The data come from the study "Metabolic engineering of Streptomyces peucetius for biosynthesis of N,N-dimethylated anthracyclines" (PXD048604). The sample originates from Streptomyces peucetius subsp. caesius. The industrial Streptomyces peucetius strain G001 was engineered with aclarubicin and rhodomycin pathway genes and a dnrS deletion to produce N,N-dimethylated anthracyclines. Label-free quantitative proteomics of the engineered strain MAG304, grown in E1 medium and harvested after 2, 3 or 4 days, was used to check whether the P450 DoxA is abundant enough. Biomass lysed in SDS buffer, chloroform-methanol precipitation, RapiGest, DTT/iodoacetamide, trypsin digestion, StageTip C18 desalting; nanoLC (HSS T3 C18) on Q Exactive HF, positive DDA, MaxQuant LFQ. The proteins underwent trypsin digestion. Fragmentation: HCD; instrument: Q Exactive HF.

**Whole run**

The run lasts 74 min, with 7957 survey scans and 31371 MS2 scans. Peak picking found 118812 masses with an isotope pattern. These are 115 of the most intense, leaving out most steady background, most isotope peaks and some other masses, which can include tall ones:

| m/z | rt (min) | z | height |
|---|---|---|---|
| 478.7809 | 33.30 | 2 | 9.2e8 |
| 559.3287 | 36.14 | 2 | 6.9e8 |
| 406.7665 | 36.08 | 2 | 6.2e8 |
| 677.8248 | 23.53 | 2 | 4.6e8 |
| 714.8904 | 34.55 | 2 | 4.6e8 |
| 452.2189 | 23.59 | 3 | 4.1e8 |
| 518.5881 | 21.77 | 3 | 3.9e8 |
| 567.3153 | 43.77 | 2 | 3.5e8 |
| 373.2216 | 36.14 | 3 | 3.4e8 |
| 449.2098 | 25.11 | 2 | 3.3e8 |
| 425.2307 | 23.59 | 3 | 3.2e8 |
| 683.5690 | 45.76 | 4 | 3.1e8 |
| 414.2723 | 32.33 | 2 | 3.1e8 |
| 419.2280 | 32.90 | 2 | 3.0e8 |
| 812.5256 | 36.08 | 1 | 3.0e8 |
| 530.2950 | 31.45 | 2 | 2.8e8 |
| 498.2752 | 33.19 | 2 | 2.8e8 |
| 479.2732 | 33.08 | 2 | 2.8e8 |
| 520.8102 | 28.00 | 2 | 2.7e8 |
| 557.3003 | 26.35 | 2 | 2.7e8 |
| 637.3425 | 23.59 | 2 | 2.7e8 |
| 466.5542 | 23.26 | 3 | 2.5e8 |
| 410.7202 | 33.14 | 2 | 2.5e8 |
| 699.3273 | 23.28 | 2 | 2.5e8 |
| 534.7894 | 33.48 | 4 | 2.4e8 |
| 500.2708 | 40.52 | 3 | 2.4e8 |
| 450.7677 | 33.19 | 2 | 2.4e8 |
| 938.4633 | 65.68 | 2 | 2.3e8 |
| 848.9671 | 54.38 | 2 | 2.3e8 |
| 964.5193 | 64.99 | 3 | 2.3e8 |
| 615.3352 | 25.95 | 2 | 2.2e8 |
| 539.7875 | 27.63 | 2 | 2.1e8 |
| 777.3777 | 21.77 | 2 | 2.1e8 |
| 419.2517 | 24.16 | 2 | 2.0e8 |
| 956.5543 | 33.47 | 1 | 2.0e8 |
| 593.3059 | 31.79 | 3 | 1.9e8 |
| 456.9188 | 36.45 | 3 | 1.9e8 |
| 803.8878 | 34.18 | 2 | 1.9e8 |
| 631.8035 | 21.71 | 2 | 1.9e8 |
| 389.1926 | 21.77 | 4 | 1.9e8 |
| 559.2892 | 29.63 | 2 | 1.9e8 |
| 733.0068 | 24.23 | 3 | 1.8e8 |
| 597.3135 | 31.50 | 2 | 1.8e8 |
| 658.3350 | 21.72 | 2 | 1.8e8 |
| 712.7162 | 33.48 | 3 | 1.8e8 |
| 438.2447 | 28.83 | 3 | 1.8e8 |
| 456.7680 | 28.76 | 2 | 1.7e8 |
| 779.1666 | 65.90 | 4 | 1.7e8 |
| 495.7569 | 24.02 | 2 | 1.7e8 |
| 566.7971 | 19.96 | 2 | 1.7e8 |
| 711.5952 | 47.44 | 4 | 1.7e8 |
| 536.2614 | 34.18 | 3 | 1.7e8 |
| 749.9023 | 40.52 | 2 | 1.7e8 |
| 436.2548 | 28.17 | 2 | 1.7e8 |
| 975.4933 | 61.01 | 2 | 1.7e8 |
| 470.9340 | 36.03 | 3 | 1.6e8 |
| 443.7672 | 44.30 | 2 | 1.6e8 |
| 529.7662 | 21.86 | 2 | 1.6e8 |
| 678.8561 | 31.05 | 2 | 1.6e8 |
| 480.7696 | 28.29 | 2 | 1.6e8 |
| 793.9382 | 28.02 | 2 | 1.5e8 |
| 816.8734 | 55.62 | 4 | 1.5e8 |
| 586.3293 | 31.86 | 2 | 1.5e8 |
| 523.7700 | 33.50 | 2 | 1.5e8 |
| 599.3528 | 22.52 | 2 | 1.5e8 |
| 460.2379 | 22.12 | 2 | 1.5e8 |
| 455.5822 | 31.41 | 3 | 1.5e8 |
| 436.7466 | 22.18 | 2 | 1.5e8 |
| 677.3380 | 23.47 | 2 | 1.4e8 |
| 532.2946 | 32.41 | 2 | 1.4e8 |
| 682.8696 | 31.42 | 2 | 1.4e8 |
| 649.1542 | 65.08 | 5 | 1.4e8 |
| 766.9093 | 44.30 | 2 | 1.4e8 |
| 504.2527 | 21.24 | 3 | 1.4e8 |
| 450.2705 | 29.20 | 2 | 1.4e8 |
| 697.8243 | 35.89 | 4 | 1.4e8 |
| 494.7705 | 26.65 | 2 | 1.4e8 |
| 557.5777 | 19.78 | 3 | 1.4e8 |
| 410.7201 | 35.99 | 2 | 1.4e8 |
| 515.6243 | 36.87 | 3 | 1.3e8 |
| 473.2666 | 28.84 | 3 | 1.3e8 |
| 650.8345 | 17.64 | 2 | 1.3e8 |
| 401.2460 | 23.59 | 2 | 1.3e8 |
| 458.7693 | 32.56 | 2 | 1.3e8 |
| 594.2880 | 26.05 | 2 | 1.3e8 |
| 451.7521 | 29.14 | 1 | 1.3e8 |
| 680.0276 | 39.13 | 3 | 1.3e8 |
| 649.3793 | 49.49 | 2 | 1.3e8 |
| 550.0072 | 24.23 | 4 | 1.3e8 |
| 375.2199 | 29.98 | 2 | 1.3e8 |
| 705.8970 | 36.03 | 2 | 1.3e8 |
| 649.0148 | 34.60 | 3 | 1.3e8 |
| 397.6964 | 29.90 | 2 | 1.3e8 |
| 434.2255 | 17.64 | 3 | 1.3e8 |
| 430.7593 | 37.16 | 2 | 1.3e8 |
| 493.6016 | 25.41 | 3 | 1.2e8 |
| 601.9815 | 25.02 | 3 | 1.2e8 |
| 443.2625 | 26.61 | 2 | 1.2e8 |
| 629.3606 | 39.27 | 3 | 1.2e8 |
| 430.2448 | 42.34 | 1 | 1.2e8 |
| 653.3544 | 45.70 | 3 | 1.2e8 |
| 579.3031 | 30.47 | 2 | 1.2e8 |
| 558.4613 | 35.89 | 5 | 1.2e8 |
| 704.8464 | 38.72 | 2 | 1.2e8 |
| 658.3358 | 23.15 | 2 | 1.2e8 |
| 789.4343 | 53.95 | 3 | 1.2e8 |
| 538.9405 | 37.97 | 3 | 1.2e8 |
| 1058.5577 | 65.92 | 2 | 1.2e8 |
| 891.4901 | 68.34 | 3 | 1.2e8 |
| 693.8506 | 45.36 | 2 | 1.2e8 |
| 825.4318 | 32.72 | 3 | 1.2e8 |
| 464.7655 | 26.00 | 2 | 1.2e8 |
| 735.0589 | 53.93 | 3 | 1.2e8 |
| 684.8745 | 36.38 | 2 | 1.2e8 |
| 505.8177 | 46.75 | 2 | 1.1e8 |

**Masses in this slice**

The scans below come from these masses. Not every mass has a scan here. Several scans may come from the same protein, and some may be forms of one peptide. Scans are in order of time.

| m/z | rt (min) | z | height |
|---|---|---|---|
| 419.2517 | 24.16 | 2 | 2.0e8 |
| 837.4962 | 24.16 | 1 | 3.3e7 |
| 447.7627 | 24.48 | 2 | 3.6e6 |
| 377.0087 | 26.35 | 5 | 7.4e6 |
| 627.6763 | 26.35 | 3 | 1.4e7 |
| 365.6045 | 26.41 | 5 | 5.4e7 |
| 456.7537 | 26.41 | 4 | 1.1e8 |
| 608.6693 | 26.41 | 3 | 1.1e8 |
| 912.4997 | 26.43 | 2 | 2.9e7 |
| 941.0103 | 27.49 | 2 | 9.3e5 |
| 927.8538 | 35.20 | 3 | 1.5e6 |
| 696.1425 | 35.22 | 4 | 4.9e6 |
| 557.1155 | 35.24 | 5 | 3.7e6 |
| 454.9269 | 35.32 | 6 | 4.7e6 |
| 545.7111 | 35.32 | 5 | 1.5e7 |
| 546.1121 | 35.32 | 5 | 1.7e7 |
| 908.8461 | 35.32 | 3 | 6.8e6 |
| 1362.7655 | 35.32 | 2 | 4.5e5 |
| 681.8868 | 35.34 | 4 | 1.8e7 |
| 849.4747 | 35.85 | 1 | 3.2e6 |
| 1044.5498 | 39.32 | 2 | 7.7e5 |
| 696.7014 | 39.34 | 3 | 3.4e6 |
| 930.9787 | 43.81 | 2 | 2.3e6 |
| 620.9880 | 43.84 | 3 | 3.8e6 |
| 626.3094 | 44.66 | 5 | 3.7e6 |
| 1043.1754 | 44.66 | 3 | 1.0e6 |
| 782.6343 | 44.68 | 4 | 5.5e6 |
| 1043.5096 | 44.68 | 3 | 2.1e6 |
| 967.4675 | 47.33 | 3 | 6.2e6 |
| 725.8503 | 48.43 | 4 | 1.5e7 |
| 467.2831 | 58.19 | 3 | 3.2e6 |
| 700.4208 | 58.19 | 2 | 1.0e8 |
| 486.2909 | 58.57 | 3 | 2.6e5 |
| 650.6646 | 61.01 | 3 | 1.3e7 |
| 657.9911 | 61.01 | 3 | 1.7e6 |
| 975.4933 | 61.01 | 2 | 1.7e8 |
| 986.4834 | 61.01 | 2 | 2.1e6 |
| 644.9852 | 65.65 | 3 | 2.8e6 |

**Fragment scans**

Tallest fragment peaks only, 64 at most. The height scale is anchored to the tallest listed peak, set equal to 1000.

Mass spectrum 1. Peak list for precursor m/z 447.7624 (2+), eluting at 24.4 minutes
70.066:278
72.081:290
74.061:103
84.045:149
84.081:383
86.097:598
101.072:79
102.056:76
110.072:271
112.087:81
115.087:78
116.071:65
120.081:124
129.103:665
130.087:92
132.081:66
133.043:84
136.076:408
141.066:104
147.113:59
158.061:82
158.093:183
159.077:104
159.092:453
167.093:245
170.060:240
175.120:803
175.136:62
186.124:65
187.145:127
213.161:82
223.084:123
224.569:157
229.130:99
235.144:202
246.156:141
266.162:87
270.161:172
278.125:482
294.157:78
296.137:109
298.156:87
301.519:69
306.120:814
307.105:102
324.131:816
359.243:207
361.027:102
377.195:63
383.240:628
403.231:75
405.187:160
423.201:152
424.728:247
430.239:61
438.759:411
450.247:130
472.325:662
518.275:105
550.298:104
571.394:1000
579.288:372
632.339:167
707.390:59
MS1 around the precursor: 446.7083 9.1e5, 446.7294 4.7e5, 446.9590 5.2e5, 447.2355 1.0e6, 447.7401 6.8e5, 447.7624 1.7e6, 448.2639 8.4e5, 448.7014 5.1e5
Sequence: EH[Carbamidomethyl]VLLAR (prob. 75%) / anything else (prob. 25%)
Source protein: Elongation factor Tu (tuf, A0ABY6ICY7), if the peptide is right
Peaks accounted for:
V immonium 72.081
E-H2O immonium 84.045
L/I immonium 86.097
a1+ 102.056
H immonium 110.072
R-NH3 immonium 112.087
y1-NH3+ 158.093
y1+ 175.120
int VL 213.161
y2-NH3+ 229.130
y2+ 246.156
int H[Carbamidomethyl]V-CO 266.162
int H[Carbamidomethyl]V 294.157
a2+ 296.137
b2-H2O+ 306.120
b2+ 324.131
y3+ 359.243
y6++ 383.240
b3-H2O+ 405.187
b3+ 423.201
prec-H2O++ 438.759
y4+ 472.325
b4-H2O+ 518.275
y5+ 571.394

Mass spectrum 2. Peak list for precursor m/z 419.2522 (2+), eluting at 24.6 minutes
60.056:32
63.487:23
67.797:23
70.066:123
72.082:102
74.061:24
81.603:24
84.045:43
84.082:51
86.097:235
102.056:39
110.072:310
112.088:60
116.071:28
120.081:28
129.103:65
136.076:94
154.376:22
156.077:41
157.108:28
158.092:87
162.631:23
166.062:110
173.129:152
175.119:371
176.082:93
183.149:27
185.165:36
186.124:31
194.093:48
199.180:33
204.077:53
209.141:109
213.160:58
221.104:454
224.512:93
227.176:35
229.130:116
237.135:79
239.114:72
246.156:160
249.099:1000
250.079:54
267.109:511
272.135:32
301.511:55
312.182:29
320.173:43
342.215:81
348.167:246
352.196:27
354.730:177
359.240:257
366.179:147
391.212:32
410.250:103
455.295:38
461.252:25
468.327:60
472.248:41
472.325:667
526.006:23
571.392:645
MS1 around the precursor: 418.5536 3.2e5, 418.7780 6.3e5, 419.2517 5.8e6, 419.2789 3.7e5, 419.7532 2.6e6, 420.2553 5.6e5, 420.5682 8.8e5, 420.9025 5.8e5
Sequence: EHVLLAR (prob. 99%)
Source protein: Elongation factor Tu (tuf, A0ABY6ICY7)
Peaks accounted for:
V immonium 72.082
E-H2O immonium 84.045
L/I immonium 86.097
a1+ 102.056
H immonium 110.072
R-NH3 immonium 112.088
y1-H2O+ 157.108
y1-NH3+ 158.092
y1+ 175.119
int VL-CO 185.165
int LL-CO 199.180
int HV-CO 209.141
int VL 213.160
int LL 227.176
y2-NH3+ 229.130
int HV 237.135
a2+ 239.114
y2+ 246.156
b2-H2O+ 249.099
b2+ 267.109
y3-NH3+ 342.215
b3-H2O+ 348.167
y6++ 354.730
y3+ 359.240
b3+ 366.179
prec-H2O++ 410.250
y4-NH3+ 455.295
b4-H2O+ 461.252
y4+ 472.325
y5+ 571.392

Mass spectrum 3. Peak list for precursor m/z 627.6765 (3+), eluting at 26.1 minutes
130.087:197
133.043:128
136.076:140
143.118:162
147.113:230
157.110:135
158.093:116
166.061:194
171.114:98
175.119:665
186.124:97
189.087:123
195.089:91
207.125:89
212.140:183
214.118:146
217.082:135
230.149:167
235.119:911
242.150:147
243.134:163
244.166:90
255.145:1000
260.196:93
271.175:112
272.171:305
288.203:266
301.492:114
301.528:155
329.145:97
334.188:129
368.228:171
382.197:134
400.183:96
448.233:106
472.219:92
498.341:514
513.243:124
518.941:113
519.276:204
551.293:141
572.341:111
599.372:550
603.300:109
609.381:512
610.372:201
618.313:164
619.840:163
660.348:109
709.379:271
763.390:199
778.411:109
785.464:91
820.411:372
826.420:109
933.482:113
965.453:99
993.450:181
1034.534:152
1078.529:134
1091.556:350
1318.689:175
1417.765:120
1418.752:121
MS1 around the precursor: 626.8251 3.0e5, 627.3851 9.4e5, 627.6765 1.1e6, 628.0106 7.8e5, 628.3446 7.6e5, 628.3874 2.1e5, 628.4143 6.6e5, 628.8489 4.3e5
Sequence: TKPHVNIGTIGHIDH[Carbamidomethyl]GK (prob. 60%) / TKPHVNIGTIGHID[Carbamidomethyl]HGK (prob. 15%) / anything else (prob. 25%)
Same sequence; the site is what is uncertain.
Source protein: Elongation factor Tu (tuf, A0ABY6ICY7), if the peptide is right
Fragments explained for the first candidate:
y1-NH3+ 130.087
y1+ 147.113
y2-H2O+ 186.124
b2-H2O+ 212.140
b2+ 230.149
int PHV 334.188
y6++ 382.197
int PHVN 448.233
y4+ 513.243
y14+++ 518.941
y14+++ M+1 519.276
y15+++ 551.293
b12-NH3++ 619.840
b6-NH3+ 660.348
y13++ 709.379
y6+ 763.390
y7+ 820.411
y8+ 933.482
y9+ 1034.534
y10+ 1091.556
y12+ 1318.689
y13+ 1417.765

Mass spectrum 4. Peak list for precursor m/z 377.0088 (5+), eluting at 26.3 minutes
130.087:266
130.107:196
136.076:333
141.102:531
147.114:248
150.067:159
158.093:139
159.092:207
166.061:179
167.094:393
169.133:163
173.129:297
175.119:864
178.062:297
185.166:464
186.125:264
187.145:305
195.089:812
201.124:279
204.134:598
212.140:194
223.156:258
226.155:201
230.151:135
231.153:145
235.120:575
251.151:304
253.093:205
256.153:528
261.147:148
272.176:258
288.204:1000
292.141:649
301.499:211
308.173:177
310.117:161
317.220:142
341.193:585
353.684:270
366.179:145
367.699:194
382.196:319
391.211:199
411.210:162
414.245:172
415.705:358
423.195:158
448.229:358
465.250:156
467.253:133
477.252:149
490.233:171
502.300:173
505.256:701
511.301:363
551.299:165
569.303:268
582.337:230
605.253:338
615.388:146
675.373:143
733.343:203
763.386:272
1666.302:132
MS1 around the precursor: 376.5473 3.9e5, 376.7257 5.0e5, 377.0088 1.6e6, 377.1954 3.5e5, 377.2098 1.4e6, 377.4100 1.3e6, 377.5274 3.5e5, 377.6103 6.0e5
Sequence: TKPH[Carbamidomethyl]VNIGTIGHIDHGK (prob. 45%) / [Carbamidomethyl]-TKPHVNIGTIGHIDHGK (prob. 15%) / TK[Carbamidomethyl]PHVNIGTIGHIDHGK (prob. 10%) / anything else (prob. 30%)
Same sequence; the site is what is uncertain.
Source protein: Elongation factor Tu (tuf, A0ABY6ICY7), if the peptide is right
Fragments explained for the first candidate:
y1-NH3+ 130.087
y1+ 147.114
y2-H2O+ 186.125
y2+ 204.134
b2-H2O+ 212.140
b2+ 230.151
b4++ 261.147
y3+ 341.193
y6++ 353.684
b6++ 367.699
y7++ 382.196
y15+++ 551.299
y5+ 569.303
y7+ 763.386

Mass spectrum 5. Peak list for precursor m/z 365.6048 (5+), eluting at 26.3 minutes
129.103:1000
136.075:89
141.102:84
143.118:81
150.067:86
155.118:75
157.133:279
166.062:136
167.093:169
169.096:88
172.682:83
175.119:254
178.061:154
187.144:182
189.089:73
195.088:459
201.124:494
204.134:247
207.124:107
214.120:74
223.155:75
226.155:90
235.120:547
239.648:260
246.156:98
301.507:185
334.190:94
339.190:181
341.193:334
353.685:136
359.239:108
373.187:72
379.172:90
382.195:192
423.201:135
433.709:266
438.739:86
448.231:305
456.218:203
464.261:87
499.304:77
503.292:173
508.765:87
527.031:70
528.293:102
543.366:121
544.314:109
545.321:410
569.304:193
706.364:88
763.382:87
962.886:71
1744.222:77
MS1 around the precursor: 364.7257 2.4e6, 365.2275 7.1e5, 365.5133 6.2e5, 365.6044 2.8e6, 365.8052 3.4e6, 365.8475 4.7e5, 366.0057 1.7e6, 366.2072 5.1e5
Sequence: TKPHVNIGTIGHIDHGK (prob. 99%)
Source protein: Elongation factor Tu (tuf, A0ABY6ICY7)
Peaks accounted for:
y1-H2O+ 129.103
y2+ 204.134
int PHV 334.190
b6++ 339.190
y3+ 341.193
y6++ 353.685
y7-H2O++ 373.187
y7++ 382.195
int GHID 423.201
y8++ 438.739
int PHVN 448.231
y4+ 456.218
b4+ 464.261
y10-H2O++ 508.765
b5-H2O+ 545.321
y5+ 569.304
y6+ 706.364
y7+ 763.382

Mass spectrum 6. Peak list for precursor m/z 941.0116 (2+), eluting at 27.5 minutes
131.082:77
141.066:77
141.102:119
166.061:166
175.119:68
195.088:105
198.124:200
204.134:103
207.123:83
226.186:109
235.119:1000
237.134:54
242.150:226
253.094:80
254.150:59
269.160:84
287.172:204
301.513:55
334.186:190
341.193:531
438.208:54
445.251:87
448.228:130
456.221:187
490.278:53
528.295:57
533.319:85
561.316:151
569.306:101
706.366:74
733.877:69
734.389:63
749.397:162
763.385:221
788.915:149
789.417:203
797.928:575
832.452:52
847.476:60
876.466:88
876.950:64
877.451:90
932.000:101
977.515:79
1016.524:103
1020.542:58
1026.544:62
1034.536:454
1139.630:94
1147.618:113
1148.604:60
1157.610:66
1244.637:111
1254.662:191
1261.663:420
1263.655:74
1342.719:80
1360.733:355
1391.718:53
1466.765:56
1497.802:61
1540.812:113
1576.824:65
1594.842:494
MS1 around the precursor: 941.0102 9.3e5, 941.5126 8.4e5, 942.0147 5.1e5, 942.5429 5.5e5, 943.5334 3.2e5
Sequence: [Carbamidomethyl]-TKPHVNIGTIGHIDHGK (prob. 45%) / TK[Carbamidomethyl]PHVNIGTIGHIDHGK (prob. 25%) / anything else (prob. 30%)
Same sequence; the site is what is uncertain.
Source protein: Elongation factor Tu (tuf, A0ABY6ICY7), if the peptide is right
Fragments explained for the first candidate:
a1+ 131.082
int GH 195.088
y2+ 204.134
int PH-CO 207.123
int PH 235.119
int HV 237.134
int DH 253.094
b2-H2O+ 269.160
b2+ 287.172
int PHV 334.186
y3+ 341.193
y4-H2O+ 438.208
int PHVN 448.228
y4+ 456.221
int PHVNI 561.316
y5+ 569.306
y6+ 706.366
b6+ 734.389
y14++ 749.397
y7+ 763.385
y15-H2O++ 788.915
y15-NH3++ 789.417
y15++ 797.928
b7+ 847.476
y8+ 876.466
prec-H2O++ 932.000
y9+ 977.515
y10-H2O+ 1016.524
y10+ 1034.536
y11+ 1147.618
y12-NH3+ 1244.637
y12+ 1261.663
y13-H2O+ 1342.719
y13+ 1360.733
y14+ 1497.802
b14+ 1540.812
y15-H2O+ 1576.824
y15+ 1594.842

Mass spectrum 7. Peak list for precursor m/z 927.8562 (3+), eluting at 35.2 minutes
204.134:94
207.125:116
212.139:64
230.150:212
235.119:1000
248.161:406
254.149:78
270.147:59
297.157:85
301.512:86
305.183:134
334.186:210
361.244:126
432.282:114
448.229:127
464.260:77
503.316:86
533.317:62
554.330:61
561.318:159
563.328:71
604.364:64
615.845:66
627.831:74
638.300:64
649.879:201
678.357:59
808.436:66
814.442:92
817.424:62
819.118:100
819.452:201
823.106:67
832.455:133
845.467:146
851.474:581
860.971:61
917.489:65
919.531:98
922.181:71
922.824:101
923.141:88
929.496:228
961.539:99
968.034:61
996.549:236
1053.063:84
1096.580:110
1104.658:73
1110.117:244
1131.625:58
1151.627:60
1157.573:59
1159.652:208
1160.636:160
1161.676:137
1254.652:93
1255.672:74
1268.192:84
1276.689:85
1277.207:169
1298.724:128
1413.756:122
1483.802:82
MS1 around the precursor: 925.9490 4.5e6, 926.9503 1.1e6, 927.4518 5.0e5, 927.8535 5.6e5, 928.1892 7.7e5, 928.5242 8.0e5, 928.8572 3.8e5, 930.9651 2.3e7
Relative to scan 5, this peptide measures about 957.56 Da heavier. Recurring here: scan 5's b4+. Shifted by that mass, divided by the ion's charge: that scan's y2+ to 1161.676 (y11+ here), y3+ to 1298.724 (y12+ here), y4+ to 1413.756 (y13+ here), y6++ to 832.455 (y15++ here), y7++ to 860.971 (y16++ here).
Sequence: TKPHVNIGTIGHIDHGK[Carbamidomethyl]TTLTAAITK (prob. 85%) / TKPHVNIGTIGHIDH[Carbamidomethyl]GKTTLTAAITK (prob. 5%)
Same sequence; the site is what is uncertain.
Source protein: Elongation factor Tu (tuf, A0ABY6ICY7)
Fragments explained for the first candidate:
b2-H2O+ 212.139
b2+ 230.150
y2+ 248.161
int PHV 334.186
y3+ 361.244
y4+ 432.282
int PHVN 448.229
b4+ 464.260
y5+ 503.316
b5+ 563.328
y6+ 604.364
y12++ 649.879
y23+++ 819.118
y23+++ M+1 819.452
y15++ 832.455
y16++ 860.971
y9+ 919.531
prec-NH3+++ 922.181
y18++ 968.034
y19++ 996.549
y10+ 1104.658
y21++ 1110.117
b21-NH3++ 1131.625
y22++ 1159.652
y11+ 1161.676
b12+ 1255.672
y24-NH3++ 1268.192
y24++ 1276.689
y12+ 1298.724
y13+ 1413.756
b14+ 1483.802

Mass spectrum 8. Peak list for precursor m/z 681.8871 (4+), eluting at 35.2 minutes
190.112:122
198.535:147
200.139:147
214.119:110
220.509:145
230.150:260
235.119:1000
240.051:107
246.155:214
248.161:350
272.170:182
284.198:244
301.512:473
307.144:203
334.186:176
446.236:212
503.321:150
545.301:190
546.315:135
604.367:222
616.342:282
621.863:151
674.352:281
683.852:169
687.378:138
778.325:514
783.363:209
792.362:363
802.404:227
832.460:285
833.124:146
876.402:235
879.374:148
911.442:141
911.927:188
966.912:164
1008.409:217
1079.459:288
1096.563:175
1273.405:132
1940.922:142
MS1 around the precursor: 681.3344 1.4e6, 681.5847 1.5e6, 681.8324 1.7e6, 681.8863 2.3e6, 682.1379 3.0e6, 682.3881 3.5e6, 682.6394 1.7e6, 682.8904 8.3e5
Against scan 7, this peptide measures about 57.03 Da lighter. The peaks in common include that scan's b2+, y2+, y5+ and y6+. Shifted by that mass, divided by the ion's charge: scan 7's y16++ to 832.460.
Sequence: TKPHVNIGTIGHIDHGKTTLTAAITK (prob. 60%) / anything else (prob. 40%)
Source protein: Elongation factor Tu (tuf, A0ABY6ICY7), if the peptide is right
Peaks accounted for:
b2+ 230.150
y2+ 248.161
y5+ 503.321
y6+ 604.367
y16++ 832.460

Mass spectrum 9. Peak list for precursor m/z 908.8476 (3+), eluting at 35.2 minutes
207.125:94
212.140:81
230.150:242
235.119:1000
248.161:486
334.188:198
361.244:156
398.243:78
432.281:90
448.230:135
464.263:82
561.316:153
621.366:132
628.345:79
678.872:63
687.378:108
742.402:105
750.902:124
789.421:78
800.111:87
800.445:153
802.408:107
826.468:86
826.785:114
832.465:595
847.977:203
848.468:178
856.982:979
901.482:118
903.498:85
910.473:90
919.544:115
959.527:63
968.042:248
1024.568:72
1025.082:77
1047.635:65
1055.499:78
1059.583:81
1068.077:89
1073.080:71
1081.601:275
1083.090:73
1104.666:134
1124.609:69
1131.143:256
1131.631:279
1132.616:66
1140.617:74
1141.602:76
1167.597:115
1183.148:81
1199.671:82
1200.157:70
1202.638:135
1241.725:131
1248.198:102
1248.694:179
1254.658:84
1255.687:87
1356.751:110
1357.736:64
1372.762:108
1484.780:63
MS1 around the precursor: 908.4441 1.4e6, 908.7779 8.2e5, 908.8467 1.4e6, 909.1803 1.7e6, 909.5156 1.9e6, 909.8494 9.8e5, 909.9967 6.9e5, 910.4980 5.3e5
Relative to scan 7, the neutral mass is about 57.03 Da lighter. Recurring here: that scan's b2+, b4+, b12+, y2+, y3+, y4+ and y9+. Moved by the same mass, divided by the ion's charge: scan 7's y10+ to 1047.635, y11+ to 1104.666, y12+ to 1241.725, y12++ to 621.366, y13+ to 1356.751.
Sequence: TKPHVNIGTIGHIDHGKTTLTAAITK (prob. 99%)
Source protein: Elongation factor Tu (tuf, A0ABY6ICY7)
Peaks accounted for:
int PH-CO 207.125
b2-H2O+ 212.140
b2+ 230.150
int PH 235.119
y2+ 248.161
int PHV 334.188
y3+ 361.244
y4+ 432.281
int PHVN 448.230
b4+ 464.263
int PHVNI 561.316
y12++ 621.366
b12++ 628.345
y13++ 678.872
b14++ 742.402
y23+++ 800.111
y23+++ M+1 800.445
b15-NH3++ 802.408
y16++ 832.465
b17++ 903.498
y9+ 919.544
y19-NH3++ 959.527
y19++ 968.042
y20++ 1024.568
y10+ 1047.635
y21-NH3++ 1073.080
y21++ 1081.601
y11+ 1104.666
y22++ 1131.143
y23++ 1199.671
y12+ 1241.725
y24++ 1248.198
y24++ M+1 1248.694
b12+ 1255.687
y13+ 1356.751

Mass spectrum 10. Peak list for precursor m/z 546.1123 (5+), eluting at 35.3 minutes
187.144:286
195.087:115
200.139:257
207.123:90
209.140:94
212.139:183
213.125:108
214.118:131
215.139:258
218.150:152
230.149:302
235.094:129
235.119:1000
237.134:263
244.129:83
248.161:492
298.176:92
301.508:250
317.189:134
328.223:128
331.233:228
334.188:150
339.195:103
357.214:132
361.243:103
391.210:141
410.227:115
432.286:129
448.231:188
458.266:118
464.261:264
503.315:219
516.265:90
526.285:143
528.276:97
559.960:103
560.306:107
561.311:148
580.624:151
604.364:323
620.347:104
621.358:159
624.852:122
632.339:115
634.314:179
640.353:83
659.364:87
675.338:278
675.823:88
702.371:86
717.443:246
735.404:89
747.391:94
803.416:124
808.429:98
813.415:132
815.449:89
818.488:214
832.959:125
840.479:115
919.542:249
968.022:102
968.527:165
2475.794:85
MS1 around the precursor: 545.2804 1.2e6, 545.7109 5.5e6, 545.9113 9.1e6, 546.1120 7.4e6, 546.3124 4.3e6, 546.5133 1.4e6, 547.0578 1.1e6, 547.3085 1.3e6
Sequence: TKPHVNIGTIGHIDHGKTTLTAAITK via the M+2 peak (prob. 98%)
Source protein: Elongation factor Tu (tuf, A0ABY6ICY7)
Peaks accounted for:
b2-H2O+ 212.139
b2-NH3+ 213.125
b2+ 230.149
int TAA 244.129
y2+ 248.161
int PHV 334.188
b6++ 339.195
int LTAA 357.214
y3+ 361.243
y4+ 432.286
int PHVN 448.231
b4+ 464.261
y5+ 503.315
b16+++ 559.960
int PHVNI 561.311
y6+ 604.364
y12++ 621.358
b6-H2O+ 659.364
y7+ 717.443
y8+ 818.488
y9+ 919.542
y19++ 968.022
y19++ M+1 968.527

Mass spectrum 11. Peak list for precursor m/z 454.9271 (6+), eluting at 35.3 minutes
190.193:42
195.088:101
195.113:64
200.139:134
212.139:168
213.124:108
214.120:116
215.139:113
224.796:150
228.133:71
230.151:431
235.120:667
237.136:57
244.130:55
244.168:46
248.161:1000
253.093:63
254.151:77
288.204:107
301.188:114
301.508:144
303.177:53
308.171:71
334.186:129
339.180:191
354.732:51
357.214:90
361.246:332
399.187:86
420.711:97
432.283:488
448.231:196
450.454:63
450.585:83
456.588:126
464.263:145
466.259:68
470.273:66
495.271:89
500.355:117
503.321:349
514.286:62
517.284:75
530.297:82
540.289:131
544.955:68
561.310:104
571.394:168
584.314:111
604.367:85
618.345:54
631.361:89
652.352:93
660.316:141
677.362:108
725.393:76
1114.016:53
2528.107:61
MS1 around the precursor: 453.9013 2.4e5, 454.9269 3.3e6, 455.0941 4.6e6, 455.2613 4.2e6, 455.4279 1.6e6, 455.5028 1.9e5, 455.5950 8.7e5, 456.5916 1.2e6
Same neutral mass as scan 9, at another charge and at about the same time. Recurring here: that scan's b2+, b4+, y2+, y3+ and y4+.
Sequence: TKPHVNIGTIGHIDHGKTTLTAAITK (prob. 90%)
Source protein: Elongation factor Tu (tuf, A0ABY6ICY7)
Peaks accounted for:
int GH 195.088
int NI-CO 200.139
b2-H2O+ 212.139
b2-NH3+ 213.124
int VN 214.120
int TI 215.139
int NI 228.133
b2+ 230.151
int PH 235.120
int HV 237.136
int TAA 244.130
y2+ 248.161
int DH 253.093
int IGH 308.171
int PHV 334.186
int LTAA 357.214
y3+ 361.246
y4+ 432.283
int PHVN 448.231
b4+ 464.263
b9-NH3++ 466.259
b14+++ 495.271
y5+ 503.321
y6+ 604.367

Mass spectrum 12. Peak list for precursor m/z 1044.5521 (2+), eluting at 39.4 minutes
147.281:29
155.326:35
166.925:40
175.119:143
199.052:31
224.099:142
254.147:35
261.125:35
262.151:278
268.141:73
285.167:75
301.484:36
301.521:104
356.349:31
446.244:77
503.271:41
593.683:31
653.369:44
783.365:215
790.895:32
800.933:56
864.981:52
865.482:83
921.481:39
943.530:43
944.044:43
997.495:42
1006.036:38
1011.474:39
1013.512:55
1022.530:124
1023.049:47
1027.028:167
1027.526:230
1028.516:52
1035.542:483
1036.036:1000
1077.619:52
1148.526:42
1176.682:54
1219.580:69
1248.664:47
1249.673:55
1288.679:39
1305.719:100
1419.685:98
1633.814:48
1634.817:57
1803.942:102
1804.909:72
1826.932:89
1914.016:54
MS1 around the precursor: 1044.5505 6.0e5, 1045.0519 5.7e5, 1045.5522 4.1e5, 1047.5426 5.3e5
Sequence: QRGITISIAHVEYQTESR (prob. 99%)
Source protein: Elongation factor Tu (tuf, A0ABY6ICY7)
Peaks accounted for:
y1+ 175.119
y2+ 262.151
b2-NH3+ 268.141
b2+ 285.167
b12++ 653.369
y6+ 783.365
y8+ 1011.474
prec-H2O++ 1035.542
prec-NH3++ 1036.036
b10+ 1077.619
y9+ 1148.526
b11+ 1176.682
y10+ 1219.580
b12+ 1305.719
y12+ 1419.685
y14+ 1633.814
y14+ M+1 1634.817
y16+ 1803.942
b16+ 1826.932

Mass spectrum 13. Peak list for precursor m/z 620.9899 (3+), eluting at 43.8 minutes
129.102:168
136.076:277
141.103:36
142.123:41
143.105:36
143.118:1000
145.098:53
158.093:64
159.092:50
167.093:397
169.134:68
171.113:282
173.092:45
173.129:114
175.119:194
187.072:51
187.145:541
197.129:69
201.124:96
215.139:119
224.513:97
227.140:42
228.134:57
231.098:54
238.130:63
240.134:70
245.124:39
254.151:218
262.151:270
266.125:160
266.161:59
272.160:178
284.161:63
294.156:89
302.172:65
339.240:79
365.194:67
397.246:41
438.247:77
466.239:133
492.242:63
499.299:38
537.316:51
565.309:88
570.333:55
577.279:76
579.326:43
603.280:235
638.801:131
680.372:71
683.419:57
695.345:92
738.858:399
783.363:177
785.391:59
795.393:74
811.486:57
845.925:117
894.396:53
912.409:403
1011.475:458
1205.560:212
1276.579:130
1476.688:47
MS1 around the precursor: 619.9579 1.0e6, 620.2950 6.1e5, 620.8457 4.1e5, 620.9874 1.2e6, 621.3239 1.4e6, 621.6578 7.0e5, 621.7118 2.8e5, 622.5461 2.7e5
Compared with scan 12, the neutral mass is about 227.14 Da lighter. Shared peaks include scan 12's y1+, y2+, y6+ and y8+.
Sequence: GITISIAH[Carbamidomethyl]VEYQTESR (prob. 90%)
Source protein: Elongation factor Tu (tuf, A0ABY6ICY7)
Peaks accounted for:
Y immonium 136.076
a2+ 143.118
y1-NH3+ 158.093
b2+ 171.113
int IS-CO 173.129
y1+ 175.119
int IT-CO 187.145
int IT-H2O 197.129
int IS 201.124
int IT 215.139
int TE 231.098
int AH[Carbamidomethyl]-CO 238.130
y2-NH3+ 245.124
b3-H2O+ 254.151
y2+ 262.151
int AH[Carbamidomethyl] 266.125
int H[Carbamidomethyl]V-CO 266.161
b3+ 272.160
int TIS-H2O 284.161
int H[Carbamidomethyl]V 294.156
int TIS 302.172
int AH[Carbamidomethyl]V 365.194
int SIAH[Carbamidomethyl] 466.239
y4+ 492.242
y9++ 603.280
y10++ 638.801
y11++ 695.345
y12++ 738.858
y6+ 783.363
y13++ 795.393
y14++ 845.925
y7-H2O+ 894.396
y7+ 912.409
y8+ 1011.475
y9+ 1205.560

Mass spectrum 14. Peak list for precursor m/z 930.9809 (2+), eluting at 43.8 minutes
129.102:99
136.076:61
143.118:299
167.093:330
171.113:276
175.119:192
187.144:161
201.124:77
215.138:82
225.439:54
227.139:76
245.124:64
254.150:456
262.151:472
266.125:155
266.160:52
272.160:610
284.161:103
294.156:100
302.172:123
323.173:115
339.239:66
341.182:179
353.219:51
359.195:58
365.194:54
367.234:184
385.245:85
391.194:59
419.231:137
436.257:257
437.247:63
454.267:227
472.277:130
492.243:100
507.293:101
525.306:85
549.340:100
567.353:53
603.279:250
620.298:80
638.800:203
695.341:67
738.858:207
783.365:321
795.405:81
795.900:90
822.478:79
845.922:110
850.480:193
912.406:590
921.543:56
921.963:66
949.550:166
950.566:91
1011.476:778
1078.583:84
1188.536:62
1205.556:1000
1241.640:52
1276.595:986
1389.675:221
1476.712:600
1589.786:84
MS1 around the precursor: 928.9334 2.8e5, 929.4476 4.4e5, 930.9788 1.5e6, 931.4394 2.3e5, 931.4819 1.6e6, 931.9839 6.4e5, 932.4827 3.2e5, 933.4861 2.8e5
The same neutral mass as scan 13, in a different charge state and at about the same time. Recurring here: scan 13's y8+, y9+, y9++, y10++, y11++, y12++, y13++ and y14++.
Sequence: GITISIAH[Carbamidomethyl]VEYQTESR (prob. 90%)
Source protein: Elongation factor Tu (tuf, A0ABY6ICY7)
Peaks accounted for:
Y immonium 136.076
a2+ 143.118
b2+ 171.113
y1+ 175.119
int IT-CO 187.144
int IS 201.124
int IT 215.138
y2-NH3+ 245.124
b3-H2O+ 254.150
y2+ 262.151
int AH[Carbamidomethyl] 266.125
int H[Carbamidomethyl]V-CO 266.160
b3+ 272.160
int TIS-H2O 284.161
int H[Carbamidomethyl]V 294.156
int TIS 302.172
int AH[Carbamidomethyl]V 365.194
b4-H2O+ 367.234
b4+ 385.245
y3+ 391.194
b5-H2O+ 454.267
b5+ 472.277
y4+ 492.243
b6-H2O+ 567.353
y9++ 603.279
y5+ 620.298
y10++ 638.800
y11++ 695.341
y12++ 738.858
y6+ 783.365
y13++ 795.405
y13++ M+1 795.900
y14++ 845.922
b8+ 850.480
y7+ 912.406
prec-H2O++ 921.963
b9+ 949.550
y8+ 1011.476
b10+ 1078.583
y9-NH3+ 1188.536
y9+ 1205.556
b11+ 1241.640
y10+ 1276.595
y11+ 1389.675
y12+ 1476.712
y13+ 1589.786

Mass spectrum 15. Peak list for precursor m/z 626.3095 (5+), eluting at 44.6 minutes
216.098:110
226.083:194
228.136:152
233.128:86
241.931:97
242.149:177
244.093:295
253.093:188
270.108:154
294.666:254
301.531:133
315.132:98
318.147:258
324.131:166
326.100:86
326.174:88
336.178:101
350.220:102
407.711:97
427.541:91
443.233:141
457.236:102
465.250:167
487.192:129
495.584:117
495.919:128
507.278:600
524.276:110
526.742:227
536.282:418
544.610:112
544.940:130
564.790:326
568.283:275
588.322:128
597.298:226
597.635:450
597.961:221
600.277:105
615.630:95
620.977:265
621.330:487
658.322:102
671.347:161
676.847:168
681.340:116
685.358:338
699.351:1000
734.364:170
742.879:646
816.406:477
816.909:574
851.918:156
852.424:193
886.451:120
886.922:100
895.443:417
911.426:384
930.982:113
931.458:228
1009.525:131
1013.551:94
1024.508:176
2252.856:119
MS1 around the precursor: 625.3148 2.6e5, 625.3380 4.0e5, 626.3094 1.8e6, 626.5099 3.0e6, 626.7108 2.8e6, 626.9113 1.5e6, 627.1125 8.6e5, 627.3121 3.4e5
Sequence: VLHDAYPDLNEASAFDQIDKAPEERQR (prob. 99%)
Source protein: Elongation factor Tu (tuf, A0ABY6ICY7)
Peaks accounted for:
int NE-CO 216.098
int NE-H2O 226.083
int LN 228.136
b4++ 233.128
int QI 242.149
int NE 244.093
int HD 253.093
y4++ 294.666
int NEA 315.132
int HDA 324.131
b3+ 350.220
y6++ 407.711
y7++ 443.233
y11+++ 457.236
b4+ 465.250
int HDAY 487.192
y12+++ 495.584
y12+++ M+1 495.919
y8++ 507.278
b5+ 536.282
y13+++ 544.610
y13+++ M+1 544.940
y9++ 564.790
y14+++ 568.283
y4+ 588.322
y15+++ 597.298
y15+++ M+1 597.635
y16+++ 620.977
y10++ 621.330
a6+ 671.347
y11-NH3++ 676.847
b6-H2O+ 681.340
y11++ 685.358
b6+ 699.351
y12-NH3++ 734.364
y12++ 742.879
y13++ 816.406
y13++ M+1 816.909
y14++ 851.918
y14++ M+1 852.424
y15-H2O++ 886.451
y15-NH3++ 886.922
y15++ 895.443
b8+ 911.426
y8+ 1013.551
b9+ 1024.508

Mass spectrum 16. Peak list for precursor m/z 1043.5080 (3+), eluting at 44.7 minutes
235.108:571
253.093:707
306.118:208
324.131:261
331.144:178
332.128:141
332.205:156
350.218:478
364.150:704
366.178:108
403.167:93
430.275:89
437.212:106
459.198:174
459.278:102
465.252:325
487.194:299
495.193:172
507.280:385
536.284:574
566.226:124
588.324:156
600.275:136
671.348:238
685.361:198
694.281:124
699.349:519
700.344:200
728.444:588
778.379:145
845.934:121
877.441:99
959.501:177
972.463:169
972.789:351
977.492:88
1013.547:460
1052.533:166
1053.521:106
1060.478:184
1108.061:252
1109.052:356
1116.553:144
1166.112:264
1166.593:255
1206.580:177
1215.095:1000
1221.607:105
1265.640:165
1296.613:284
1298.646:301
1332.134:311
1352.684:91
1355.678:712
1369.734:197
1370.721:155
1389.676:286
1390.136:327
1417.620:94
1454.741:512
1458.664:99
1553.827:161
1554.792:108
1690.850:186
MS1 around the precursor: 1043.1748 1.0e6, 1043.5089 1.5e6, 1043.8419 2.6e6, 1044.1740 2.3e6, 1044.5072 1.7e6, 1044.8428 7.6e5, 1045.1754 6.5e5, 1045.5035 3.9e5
Sequence: VLHDAYPDLNEASAFDQIDKAPEERQR via the M+1 peak (prob. 90%)
Source protein: Elongation factor Tu (tuf, A0ABY6ICY7)
Peaks accounted for:
int HDA 324.131
b3-H2O+ 332.205
b3+ 350.218
int LHD 366.178
y3+ 459.278
b4+ 465.252
int HDAY 487.194
y8++ 507.280
b5+ 536.284
y4+ 588.324
y11++ 685.361
b6+ 699.349
y5-NH3+ 700.344
b7-H2O+ 778.379
y25+++ 972.463
y25+++ M+1 972.789
y8+ 1013.547
y19++ 1109.052
y21-NH3++ 1206.580
y21++ 1215.095
y22++ 1296.613
y23++ 1332.134
y11-NH3+ 1352.684
y11+ 1369.734
y24++ 1389.676

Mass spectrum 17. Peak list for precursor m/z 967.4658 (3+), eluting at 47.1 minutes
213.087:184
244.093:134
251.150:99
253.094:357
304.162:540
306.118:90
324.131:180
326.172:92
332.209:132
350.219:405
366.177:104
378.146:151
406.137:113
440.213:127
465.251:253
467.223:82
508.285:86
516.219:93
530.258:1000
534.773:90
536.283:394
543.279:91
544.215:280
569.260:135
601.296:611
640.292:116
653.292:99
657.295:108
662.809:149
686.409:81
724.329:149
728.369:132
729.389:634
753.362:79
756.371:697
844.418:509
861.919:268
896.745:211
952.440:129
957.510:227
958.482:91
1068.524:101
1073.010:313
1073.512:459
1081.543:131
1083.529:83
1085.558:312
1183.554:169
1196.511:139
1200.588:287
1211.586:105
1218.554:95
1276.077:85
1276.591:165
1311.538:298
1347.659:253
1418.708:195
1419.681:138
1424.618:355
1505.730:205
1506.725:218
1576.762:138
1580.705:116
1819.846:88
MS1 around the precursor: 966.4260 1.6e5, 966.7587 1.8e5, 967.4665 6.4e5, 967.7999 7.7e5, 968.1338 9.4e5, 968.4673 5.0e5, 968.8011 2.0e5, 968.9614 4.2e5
Sequence: none found

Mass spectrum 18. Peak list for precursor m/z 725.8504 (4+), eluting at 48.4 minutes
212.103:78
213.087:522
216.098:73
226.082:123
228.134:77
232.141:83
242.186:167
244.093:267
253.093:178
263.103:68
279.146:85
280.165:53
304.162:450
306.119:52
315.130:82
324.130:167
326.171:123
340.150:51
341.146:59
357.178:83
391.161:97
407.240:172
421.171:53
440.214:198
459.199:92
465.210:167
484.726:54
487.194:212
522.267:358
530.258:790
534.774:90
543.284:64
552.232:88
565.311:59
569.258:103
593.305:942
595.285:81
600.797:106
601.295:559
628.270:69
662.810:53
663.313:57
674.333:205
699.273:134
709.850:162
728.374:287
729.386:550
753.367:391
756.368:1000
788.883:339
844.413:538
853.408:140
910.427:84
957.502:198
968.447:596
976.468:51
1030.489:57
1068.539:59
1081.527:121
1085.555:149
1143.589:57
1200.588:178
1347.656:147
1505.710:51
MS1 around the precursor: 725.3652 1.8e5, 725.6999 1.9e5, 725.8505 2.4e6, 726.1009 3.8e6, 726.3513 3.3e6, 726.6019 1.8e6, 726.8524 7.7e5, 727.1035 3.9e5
Sequence: [Carbamidomethyl]-VLHDAYPDLNEASAFDQIDKAPEER (prob. 65%) / VLH[Carbamidomethyl]DAYPDLNEASAFDQIDKAPEER (prob. 10%) / anything else (prob. 25%)
Same sequence; the site is what is uncertain.
Source protein: Elongation factor Tu (tuf, A0ABY6ICY7), if the peptide is right
Fragments explained for the first candidate:
int PD 213.087
int NE-CO 216.098
int NE-H2O 226.082
int LN 228.134
a2+ 242.186
int NE 244.093
int HD 253.093
int FD 263.103
y2+ 304.162
int NEA 315.130
int HDA 324.130
int PDL 326.171
int LNE 357.178
int FDQ 391.161
b3+ 407.240
int SAFD 421.171
int PDLN 440.214
b8++ 484.726
int HDAY 487.194
b4+ 522.267
y4+ 530.258
y9-NH3++ 534.774
y9++ 543.284
a5+ 565.311
int PDLNE 569.258
b5+ 593.305
y10++ 600.797
y5+ 601.295
b11++ 662.810
b11++ M+1 663.313
y11++ 674.333
y12++ 709.850
a6+ 728.374
y6+ 729.386
y13++ 753.367
b6+ 756.368
y14++ 788.883
y7+ 844.413
y16++ 910.427
y8+ 957.502
b8+ 968.447
y9-NH3+ 1068.539
b9+ 1081.527
y9+ 1085.555
y10+ 1200.588
y11+ 1347.656

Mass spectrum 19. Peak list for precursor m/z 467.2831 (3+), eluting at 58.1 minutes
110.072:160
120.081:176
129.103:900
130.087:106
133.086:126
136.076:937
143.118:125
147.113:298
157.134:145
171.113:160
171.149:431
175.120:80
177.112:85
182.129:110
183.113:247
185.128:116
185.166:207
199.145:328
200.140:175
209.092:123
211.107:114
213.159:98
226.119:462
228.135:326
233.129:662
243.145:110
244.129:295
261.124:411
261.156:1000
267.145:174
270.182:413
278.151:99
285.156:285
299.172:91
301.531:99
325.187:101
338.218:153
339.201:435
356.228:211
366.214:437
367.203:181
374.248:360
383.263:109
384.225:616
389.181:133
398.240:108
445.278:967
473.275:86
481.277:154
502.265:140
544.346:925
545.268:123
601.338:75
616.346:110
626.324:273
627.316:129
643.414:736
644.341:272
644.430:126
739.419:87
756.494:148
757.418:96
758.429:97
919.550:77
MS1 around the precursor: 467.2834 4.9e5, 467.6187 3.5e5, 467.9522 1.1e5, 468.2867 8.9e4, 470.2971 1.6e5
Sequence: QVGVPYIVVALNK (prob. 99%)
Source protein: Elongation factor Tu (tuf, A0ABY6ICY7)
Peaks accounted for:
y1-H2O+ 129.103
y1-NH3+ 130.087
Y immonium 136.076
int VA-CO 143.118
y1+ 147.113
int AL-CO 157.134
int VA 171.113
int VV-CO 171.149
int AL 185.128
int IV-CO 185.166
int VV 199.145
a2+ 200.140
b2-NH3+ 211.107
int IV 213.159
b2+ 228.135
int PY-CO 233.129
y2-H2O+ 243.145
y2-NH3+ 244.129
int PY 261.124
y2+ 261.156
b3-H2O+ 267.145
int VVA 270.182
b3+ 285.156
int ALN 299.172
y3-H2O+ 356.228
b4-H2O+ 366.214
int IVVA 383.263
b4+ 384.225
int VALN 398.240
y4+ 445.278
int VPYI 473.275
b5+ 481.277
y5+ 544.346
a6+ 616.346
b6-H2O+ 626.324
b6-NH3+ 627.316
y6+ 643.414
b6+ 644.341
b7-H2O+ 739.419
y7+ 756.494
b7+ 757.418

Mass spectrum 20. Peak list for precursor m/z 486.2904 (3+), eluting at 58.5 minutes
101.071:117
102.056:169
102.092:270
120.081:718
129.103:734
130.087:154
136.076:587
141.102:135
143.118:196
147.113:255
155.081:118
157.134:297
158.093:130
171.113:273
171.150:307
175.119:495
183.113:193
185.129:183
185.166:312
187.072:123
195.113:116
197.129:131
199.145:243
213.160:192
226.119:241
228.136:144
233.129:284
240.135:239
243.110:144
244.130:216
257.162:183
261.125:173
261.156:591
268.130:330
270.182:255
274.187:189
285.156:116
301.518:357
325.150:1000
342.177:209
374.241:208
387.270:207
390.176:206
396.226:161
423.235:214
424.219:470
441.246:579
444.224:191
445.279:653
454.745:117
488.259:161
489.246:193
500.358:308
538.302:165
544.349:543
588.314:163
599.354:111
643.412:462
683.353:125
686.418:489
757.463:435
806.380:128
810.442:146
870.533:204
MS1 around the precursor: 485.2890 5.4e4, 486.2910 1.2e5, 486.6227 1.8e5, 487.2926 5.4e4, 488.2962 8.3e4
Against scan 19, the neutral mass is about 57.02 Da heavier. Recurring here: scan 19's y1+, y2+, y4+, y5+ and y6+. Moved by the same mass: scan 19's b2+ to 285.156, b3+ to 342.177, b4+ to 441.246, b5+ to 538.302.
Sequence: [Carbamidomethyl]-QVGVPYIVVALNK (prob. 55%) / anything else (prob. 45%)
Source protein: Elongation factor Tu (tuf, A0ABY6ICY7), if the peptide is right
Peaks accounted for:
Q immonium 101.071
y1-H2O+ 129.103
y1-NH3+ 130.087
Y immonium 136.076
int VA-CO 143.118
y1+ 147.113
int AL-CO 157.134
a1+ 158.093
int VA 171.113
int VV-CO 171.150
int AL 185.129
int IV-CO 185.166
int VP 197.129
int VV 199.145
int IV 213.160
int LN 228.136
int PY-CO 233.129
y2-NH3+ 244.130
a2+ 257.162
int PY 261.125
y2+ 261.156
b2-NH3+ 268.130
int VVA 270.182
b2+ 285.156
b3-NH3+ 325.150
b3+ 342.177
y3+ 374.241
b4-H2O+ 423.235
b4-NH3+ 424.219
b4+ 441.246
y4+ 445.279
b5+ 538.302
y5+ 544.349
y6+ 643.412
b6-H2O+ 683.353

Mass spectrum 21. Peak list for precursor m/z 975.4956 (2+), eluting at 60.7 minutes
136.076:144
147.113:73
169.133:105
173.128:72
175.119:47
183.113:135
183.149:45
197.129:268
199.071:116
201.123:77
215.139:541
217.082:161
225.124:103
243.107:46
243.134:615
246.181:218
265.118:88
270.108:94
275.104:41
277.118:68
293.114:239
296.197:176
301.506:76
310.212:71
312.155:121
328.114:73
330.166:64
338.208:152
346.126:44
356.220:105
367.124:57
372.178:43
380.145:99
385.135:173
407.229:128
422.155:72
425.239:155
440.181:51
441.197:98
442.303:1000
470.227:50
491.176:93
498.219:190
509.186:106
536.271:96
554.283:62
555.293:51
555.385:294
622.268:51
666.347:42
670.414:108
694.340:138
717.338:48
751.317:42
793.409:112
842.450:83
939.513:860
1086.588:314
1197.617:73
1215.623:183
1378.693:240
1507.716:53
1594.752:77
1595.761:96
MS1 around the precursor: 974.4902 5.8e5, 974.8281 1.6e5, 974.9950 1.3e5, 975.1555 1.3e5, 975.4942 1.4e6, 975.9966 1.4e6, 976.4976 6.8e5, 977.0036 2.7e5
Sequence: ELLSEYEFPGDDLPVVK (prob. 99%)
Source protein: Elongation factor Tu (tuf, A0ABY6ICY7)
Peaks accounted for:
Y immonium 136.076
y1+ 147.113
int PV-CO 169.133
int LS-CO 173.128
int LS-H2O 183.113
int PV 197.129
int SE-H2O 199.071
int LS 201.123
a2+ 215.139
int SE 217.082
b2-H2O+ 225.124
b2+ 243.134
y2+ 246.181
int EY-CO 265.118
int PGD 270.108
int EY-H2O 275.104
int EF 277.118
int EY 293.114
int PVV 296.197
int LPV 310.212
int LSE-H2O 312.155
int LSE 330.166
b3-H2O+ 338.208
b3+ 356.220
int SEY 380.145
int PGDD 385.135
int EYE 422.155
b4-H2O+ 425.239
int YEF 440.181
int DDLP 441.197
y4+ 442.303
int PGDDL 498.219
int SEYE 509.186
b5-H2O+ 554.283
y5+ 555.385
y6+ 670.414
b6-H2O+ 717.338
y8+ 842.450
y9+ 939.513
y10+ 1086.588
y11-H2O+ 1197.617
y11+ 1215.623
y12+ 1378.693
y13+ 1507.716
y14+ 1594.752
y14+ M+1 1595.761

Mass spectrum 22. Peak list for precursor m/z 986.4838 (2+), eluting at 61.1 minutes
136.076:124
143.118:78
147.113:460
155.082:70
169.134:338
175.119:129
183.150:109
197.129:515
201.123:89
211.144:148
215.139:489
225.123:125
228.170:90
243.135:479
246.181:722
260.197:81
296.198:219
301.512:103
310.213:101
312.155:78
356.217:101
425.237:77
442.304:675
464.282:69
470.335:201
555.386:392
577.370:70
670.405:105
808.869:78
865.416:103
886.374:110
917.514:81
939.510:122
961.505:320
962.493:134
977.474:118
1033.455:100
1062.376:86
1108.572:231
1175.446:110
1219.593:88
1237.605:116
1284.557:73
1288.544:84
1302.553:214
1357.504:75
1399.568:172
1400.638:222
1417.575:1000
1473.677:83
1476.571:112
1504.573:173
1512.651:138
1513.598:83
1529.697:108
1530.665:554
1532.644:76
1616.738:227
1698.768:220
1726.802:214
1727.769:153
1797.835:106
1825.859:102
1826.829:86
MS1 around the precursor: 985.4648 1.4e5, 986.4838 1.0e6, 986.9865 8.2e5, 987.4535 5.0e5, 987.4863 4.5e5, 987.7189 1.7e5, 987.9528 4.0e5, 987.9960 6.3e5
Relative to scan 21, this peptide measures about 21.98 Da heavier. The peaks in common include scan 21's b2+, b3+, y1+, y2+, y4+, y5+, y6+ and y9+. Moved by the same mass: scan 21's y11+ to 1237.605, y13+ to 1529.697, y14+ to 1616.738.
Sequence: ELLSEYEFPGDDLPVVK, carrying a sodium ion in place of a proton (+21.982 Da) at an undetermined site (prob. 90%)
Source protein: Elongation factor Tu (tuf, A0ABY6ICY7)
Peaks accounted for:
Y immonium 136.076
y1+ 147.113
int PG 155.082
int PV-CO 169.134
int LP-CO 183.150
int PV 197.129
int LS 201.123
int LP 211.144
a2+ 215.139
b2-H2O+ 225.123
y2-H2O+ 228.170
b2+ 243.135
y2+ 246.181
int PVV 296.198
int LPV 310.213
b3+ 356.217
b4-H2O+ 425.237
y4+ 442.304
y5+ 555.386
y6+ 670.405
y14++ 808.869
y15++ 865.416
b7+ 886.374
y9+ 939.510
prec-H2O++ 977.474
b8+ 1033.455
y11-H2O+ 1219.593
y11+ 1237.605
b11-H2O+ 1284.557
b11+ 1302.553
b12-H2O+ 1399.568
b12+ 1417.575
b13-H2O+ 1512.651
y13+ 1529.697
b13+ 1530.665
y14+ 1616.738
b15+ 1726.802
b16+ 1825.859

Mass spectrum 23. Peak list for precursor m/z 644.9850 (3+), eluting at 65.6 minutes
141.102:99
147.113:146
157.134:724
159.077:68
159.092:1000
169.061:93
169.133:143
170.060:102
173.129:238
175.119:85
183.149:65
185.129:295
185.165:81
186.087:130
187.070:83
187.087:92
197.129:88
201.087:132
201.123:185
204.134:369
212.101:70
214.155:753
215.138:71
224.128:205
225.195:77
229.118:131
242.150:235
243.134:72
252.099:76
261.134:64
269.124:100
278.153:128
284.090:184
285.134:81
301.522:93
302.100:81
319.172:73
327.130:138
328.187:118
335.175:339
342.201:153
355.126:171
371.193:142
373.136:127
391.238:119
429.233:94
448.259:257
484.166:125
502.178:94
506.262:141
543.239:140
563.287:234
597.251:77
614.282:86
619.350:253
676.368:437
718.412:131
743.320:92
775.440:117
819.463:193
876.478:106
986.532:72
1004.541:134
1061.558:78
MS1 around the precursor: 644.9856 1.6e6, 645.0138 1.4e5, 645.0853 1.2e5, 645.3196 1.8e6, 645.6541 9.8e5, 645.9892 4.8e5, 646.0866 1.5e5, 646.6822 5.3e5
Sequence: [Carbamidomethyl]-ALEGDAEWGQTVLDLMK (prob. 70%) / anything else (prob. 30%)
Source protein: Elongation factor Tu (tuf, A0ABY6ICY7), if the peptide is right
Peaks accounted for:
y1+ 147.113
W immonium 159.092
a2+ 214.155
b2+ 242.150
y2+ 278.153
int EGD-H2O 284.090
int EGD 302.100
int VLD 328.187
int LDL 342.201
b3+ 371.193
int EGDA 373.136
y3+ 391.238
int TVLD 429.233
y4+ 506.262
b5+ 543.239
b6+ 614.282
y5+ 619.350
y6+ 718.412
b7+ 743.320
y7+ 819.463
y9-H2O+ 986.532
y9+ 1004.541

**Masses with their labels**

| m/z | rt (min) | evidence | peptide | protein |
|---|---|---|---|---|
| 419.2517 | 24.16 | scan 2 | EHVLLAR | tuf |
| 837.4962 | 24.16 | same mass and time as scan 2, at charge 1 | EHVLLAR | tuf |
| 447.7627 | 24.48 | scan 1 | EH[Carbamidomethyl]VLLAR (uncertain) | tuf, if the peptide is right |
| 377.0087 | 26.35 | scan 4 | TKPH[Carbamidomethyl]VNIGTIGHIDHGK (only a guess) | tuf, if the peptide is right |
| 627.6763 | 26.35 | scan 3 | TKPHVNIGTIGHIDH[Carbamidomethyl]GK (uncertain) | tuf, if the peptide is right |
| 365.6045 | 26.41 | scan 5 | TKPHVNIGTIGHIDHGK | tuf |
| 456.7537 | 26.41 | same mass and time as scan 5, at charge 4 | TKPHVNIGTIGHIDHGK | tuf |
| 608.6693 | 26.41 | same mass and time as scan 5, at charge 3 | TKPHVNIGTIGHIDHGK | tuf |
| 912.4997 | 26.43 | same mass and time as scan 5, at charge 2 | TKPHVNIGTIGHIDHGK | tuf |
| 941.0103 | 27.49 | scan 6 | [Carbamidomethyl]-TKPHVNIGTIGHIDHGK (only a guess) | tuf, if the peptide is right |
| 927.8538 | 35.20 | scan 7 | TKPHVNIGTIGHIDHGK[Carbamidomethyl]TTLTAAITK (site uncertain) | tuf |
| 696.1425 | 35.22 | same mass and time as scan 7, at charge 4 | TKPHVNIGTIGHIDHGK[Carbamidomethyl]TTLTAAITK (site uncertain) | tuf |
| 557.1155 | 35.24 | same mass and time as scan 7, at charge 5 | TKPHVNIGTIGHIDHGK[Carbamidomethyl]TTLTAAITK (site uncertain) | tuf |
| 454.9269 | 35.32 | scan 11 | TKPHVNIGTIGHIDHGKTTLTAAITK | tuf |
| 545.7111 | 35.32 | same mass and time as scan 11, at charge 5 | TKPHVNIGTIGHIDHGKTTLTAAITK | tuf |
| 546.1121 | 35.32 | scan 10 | TKPHVNIGTIGHIDHGKTTLTAAITK via the M+2 peak | tuf |
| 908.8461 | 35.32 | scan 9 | TKPHVNIGTIGHIDHGKTTLTAAITK | tuf |
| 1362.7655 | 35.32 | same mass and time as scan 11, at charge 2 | TKPHVNIGTIGHIDHGKTTLTAAITK | tuf |
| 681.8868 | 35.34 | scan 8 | TKPHVNIGTIGHIDHGKTTLTAAITK (uncertain) | tuf, if the peptide is right |
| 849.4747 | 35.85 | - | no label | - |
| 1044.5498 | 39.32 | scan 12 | QRGITISIAHVEYQTESR | tuf |
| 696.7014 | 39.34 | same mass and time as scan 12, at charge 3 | QRGITISIAHVEYQTESR | tuf |
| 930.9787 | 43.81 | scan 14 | GITISIAH[Carbamidomethyl]VEYQTESR | tuf |
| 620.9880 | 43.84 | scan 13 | GITISIAH[Carbamidomethyl]VEYQTESR | tuf |
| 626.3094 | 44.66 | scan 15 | VLHDAYPDLNEASAFDQIDKAPEERQR | tuf |
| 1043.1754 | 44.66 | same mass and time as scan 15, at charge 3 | VLHDAYPDLNEASAFDQIDKAPEERQR | tuf |
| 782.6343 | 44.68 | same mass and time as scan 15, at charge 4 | VLHDAYPDLNEASAFDQIDKAPEERQR | tuf |
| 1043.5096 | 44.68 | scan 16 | VLHDAYPDLNEASAFDQIDKAPEERQR via the M+1 peak | tuf |
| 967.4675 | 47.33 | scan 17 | no label | - |
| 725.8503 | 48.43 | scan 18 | [Carbamidomethyl]-VLHDAYPDLNEASAFDQIDKAPEER (uncertain) | tuf, if the peptide is right |
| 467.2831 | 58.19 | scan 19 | QVGVPYIVVALNK | tuf |
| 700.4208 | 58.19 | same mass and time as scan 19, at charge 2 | QVGVPYIVVALNK | tuf |
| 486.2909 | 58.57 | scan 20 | [Carbamidomethyl]-QVGVPYIVVALNK (uncertain) | tuf, if the peptide is right |
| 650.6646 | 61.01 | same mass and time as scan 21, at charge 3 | ELLSEYEFPGDDLPVVK | tuf |
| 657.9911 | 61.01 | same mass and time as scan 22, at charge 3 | ELLSEYEFPGDDLPVVK with a sodium ion in place of a proton (+21.982 Da); the site is not settled | tuf |
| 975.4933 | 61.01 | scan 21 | ELLSEYEFPGDDLPVVK | tuf |
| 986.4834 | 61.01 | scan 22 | ELLSEYEFPGDDLPVVK plus a sodium ion in place of a proton (+21.982 Da), site not determined | tuf |
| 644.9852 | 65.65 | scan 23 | [Carbamidomethyl]-ALEGDAEWGQTVLDLMK (uncertain) | tuf, if the peptide is right |

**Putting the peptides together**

- Scans 2, 5, 7, 9, 10, 11, 12, 13, 14, 15, 16, 19, 21 and 22: 8 peptides of Elongation factor Tu (tuf, A0ABY6ICY7). These scans cover residues 9-77, 120-139 and 158-174 of its 397 residues. Scans 1, 3, 4, 6, 8, 18, 20 and 23 may belong here too.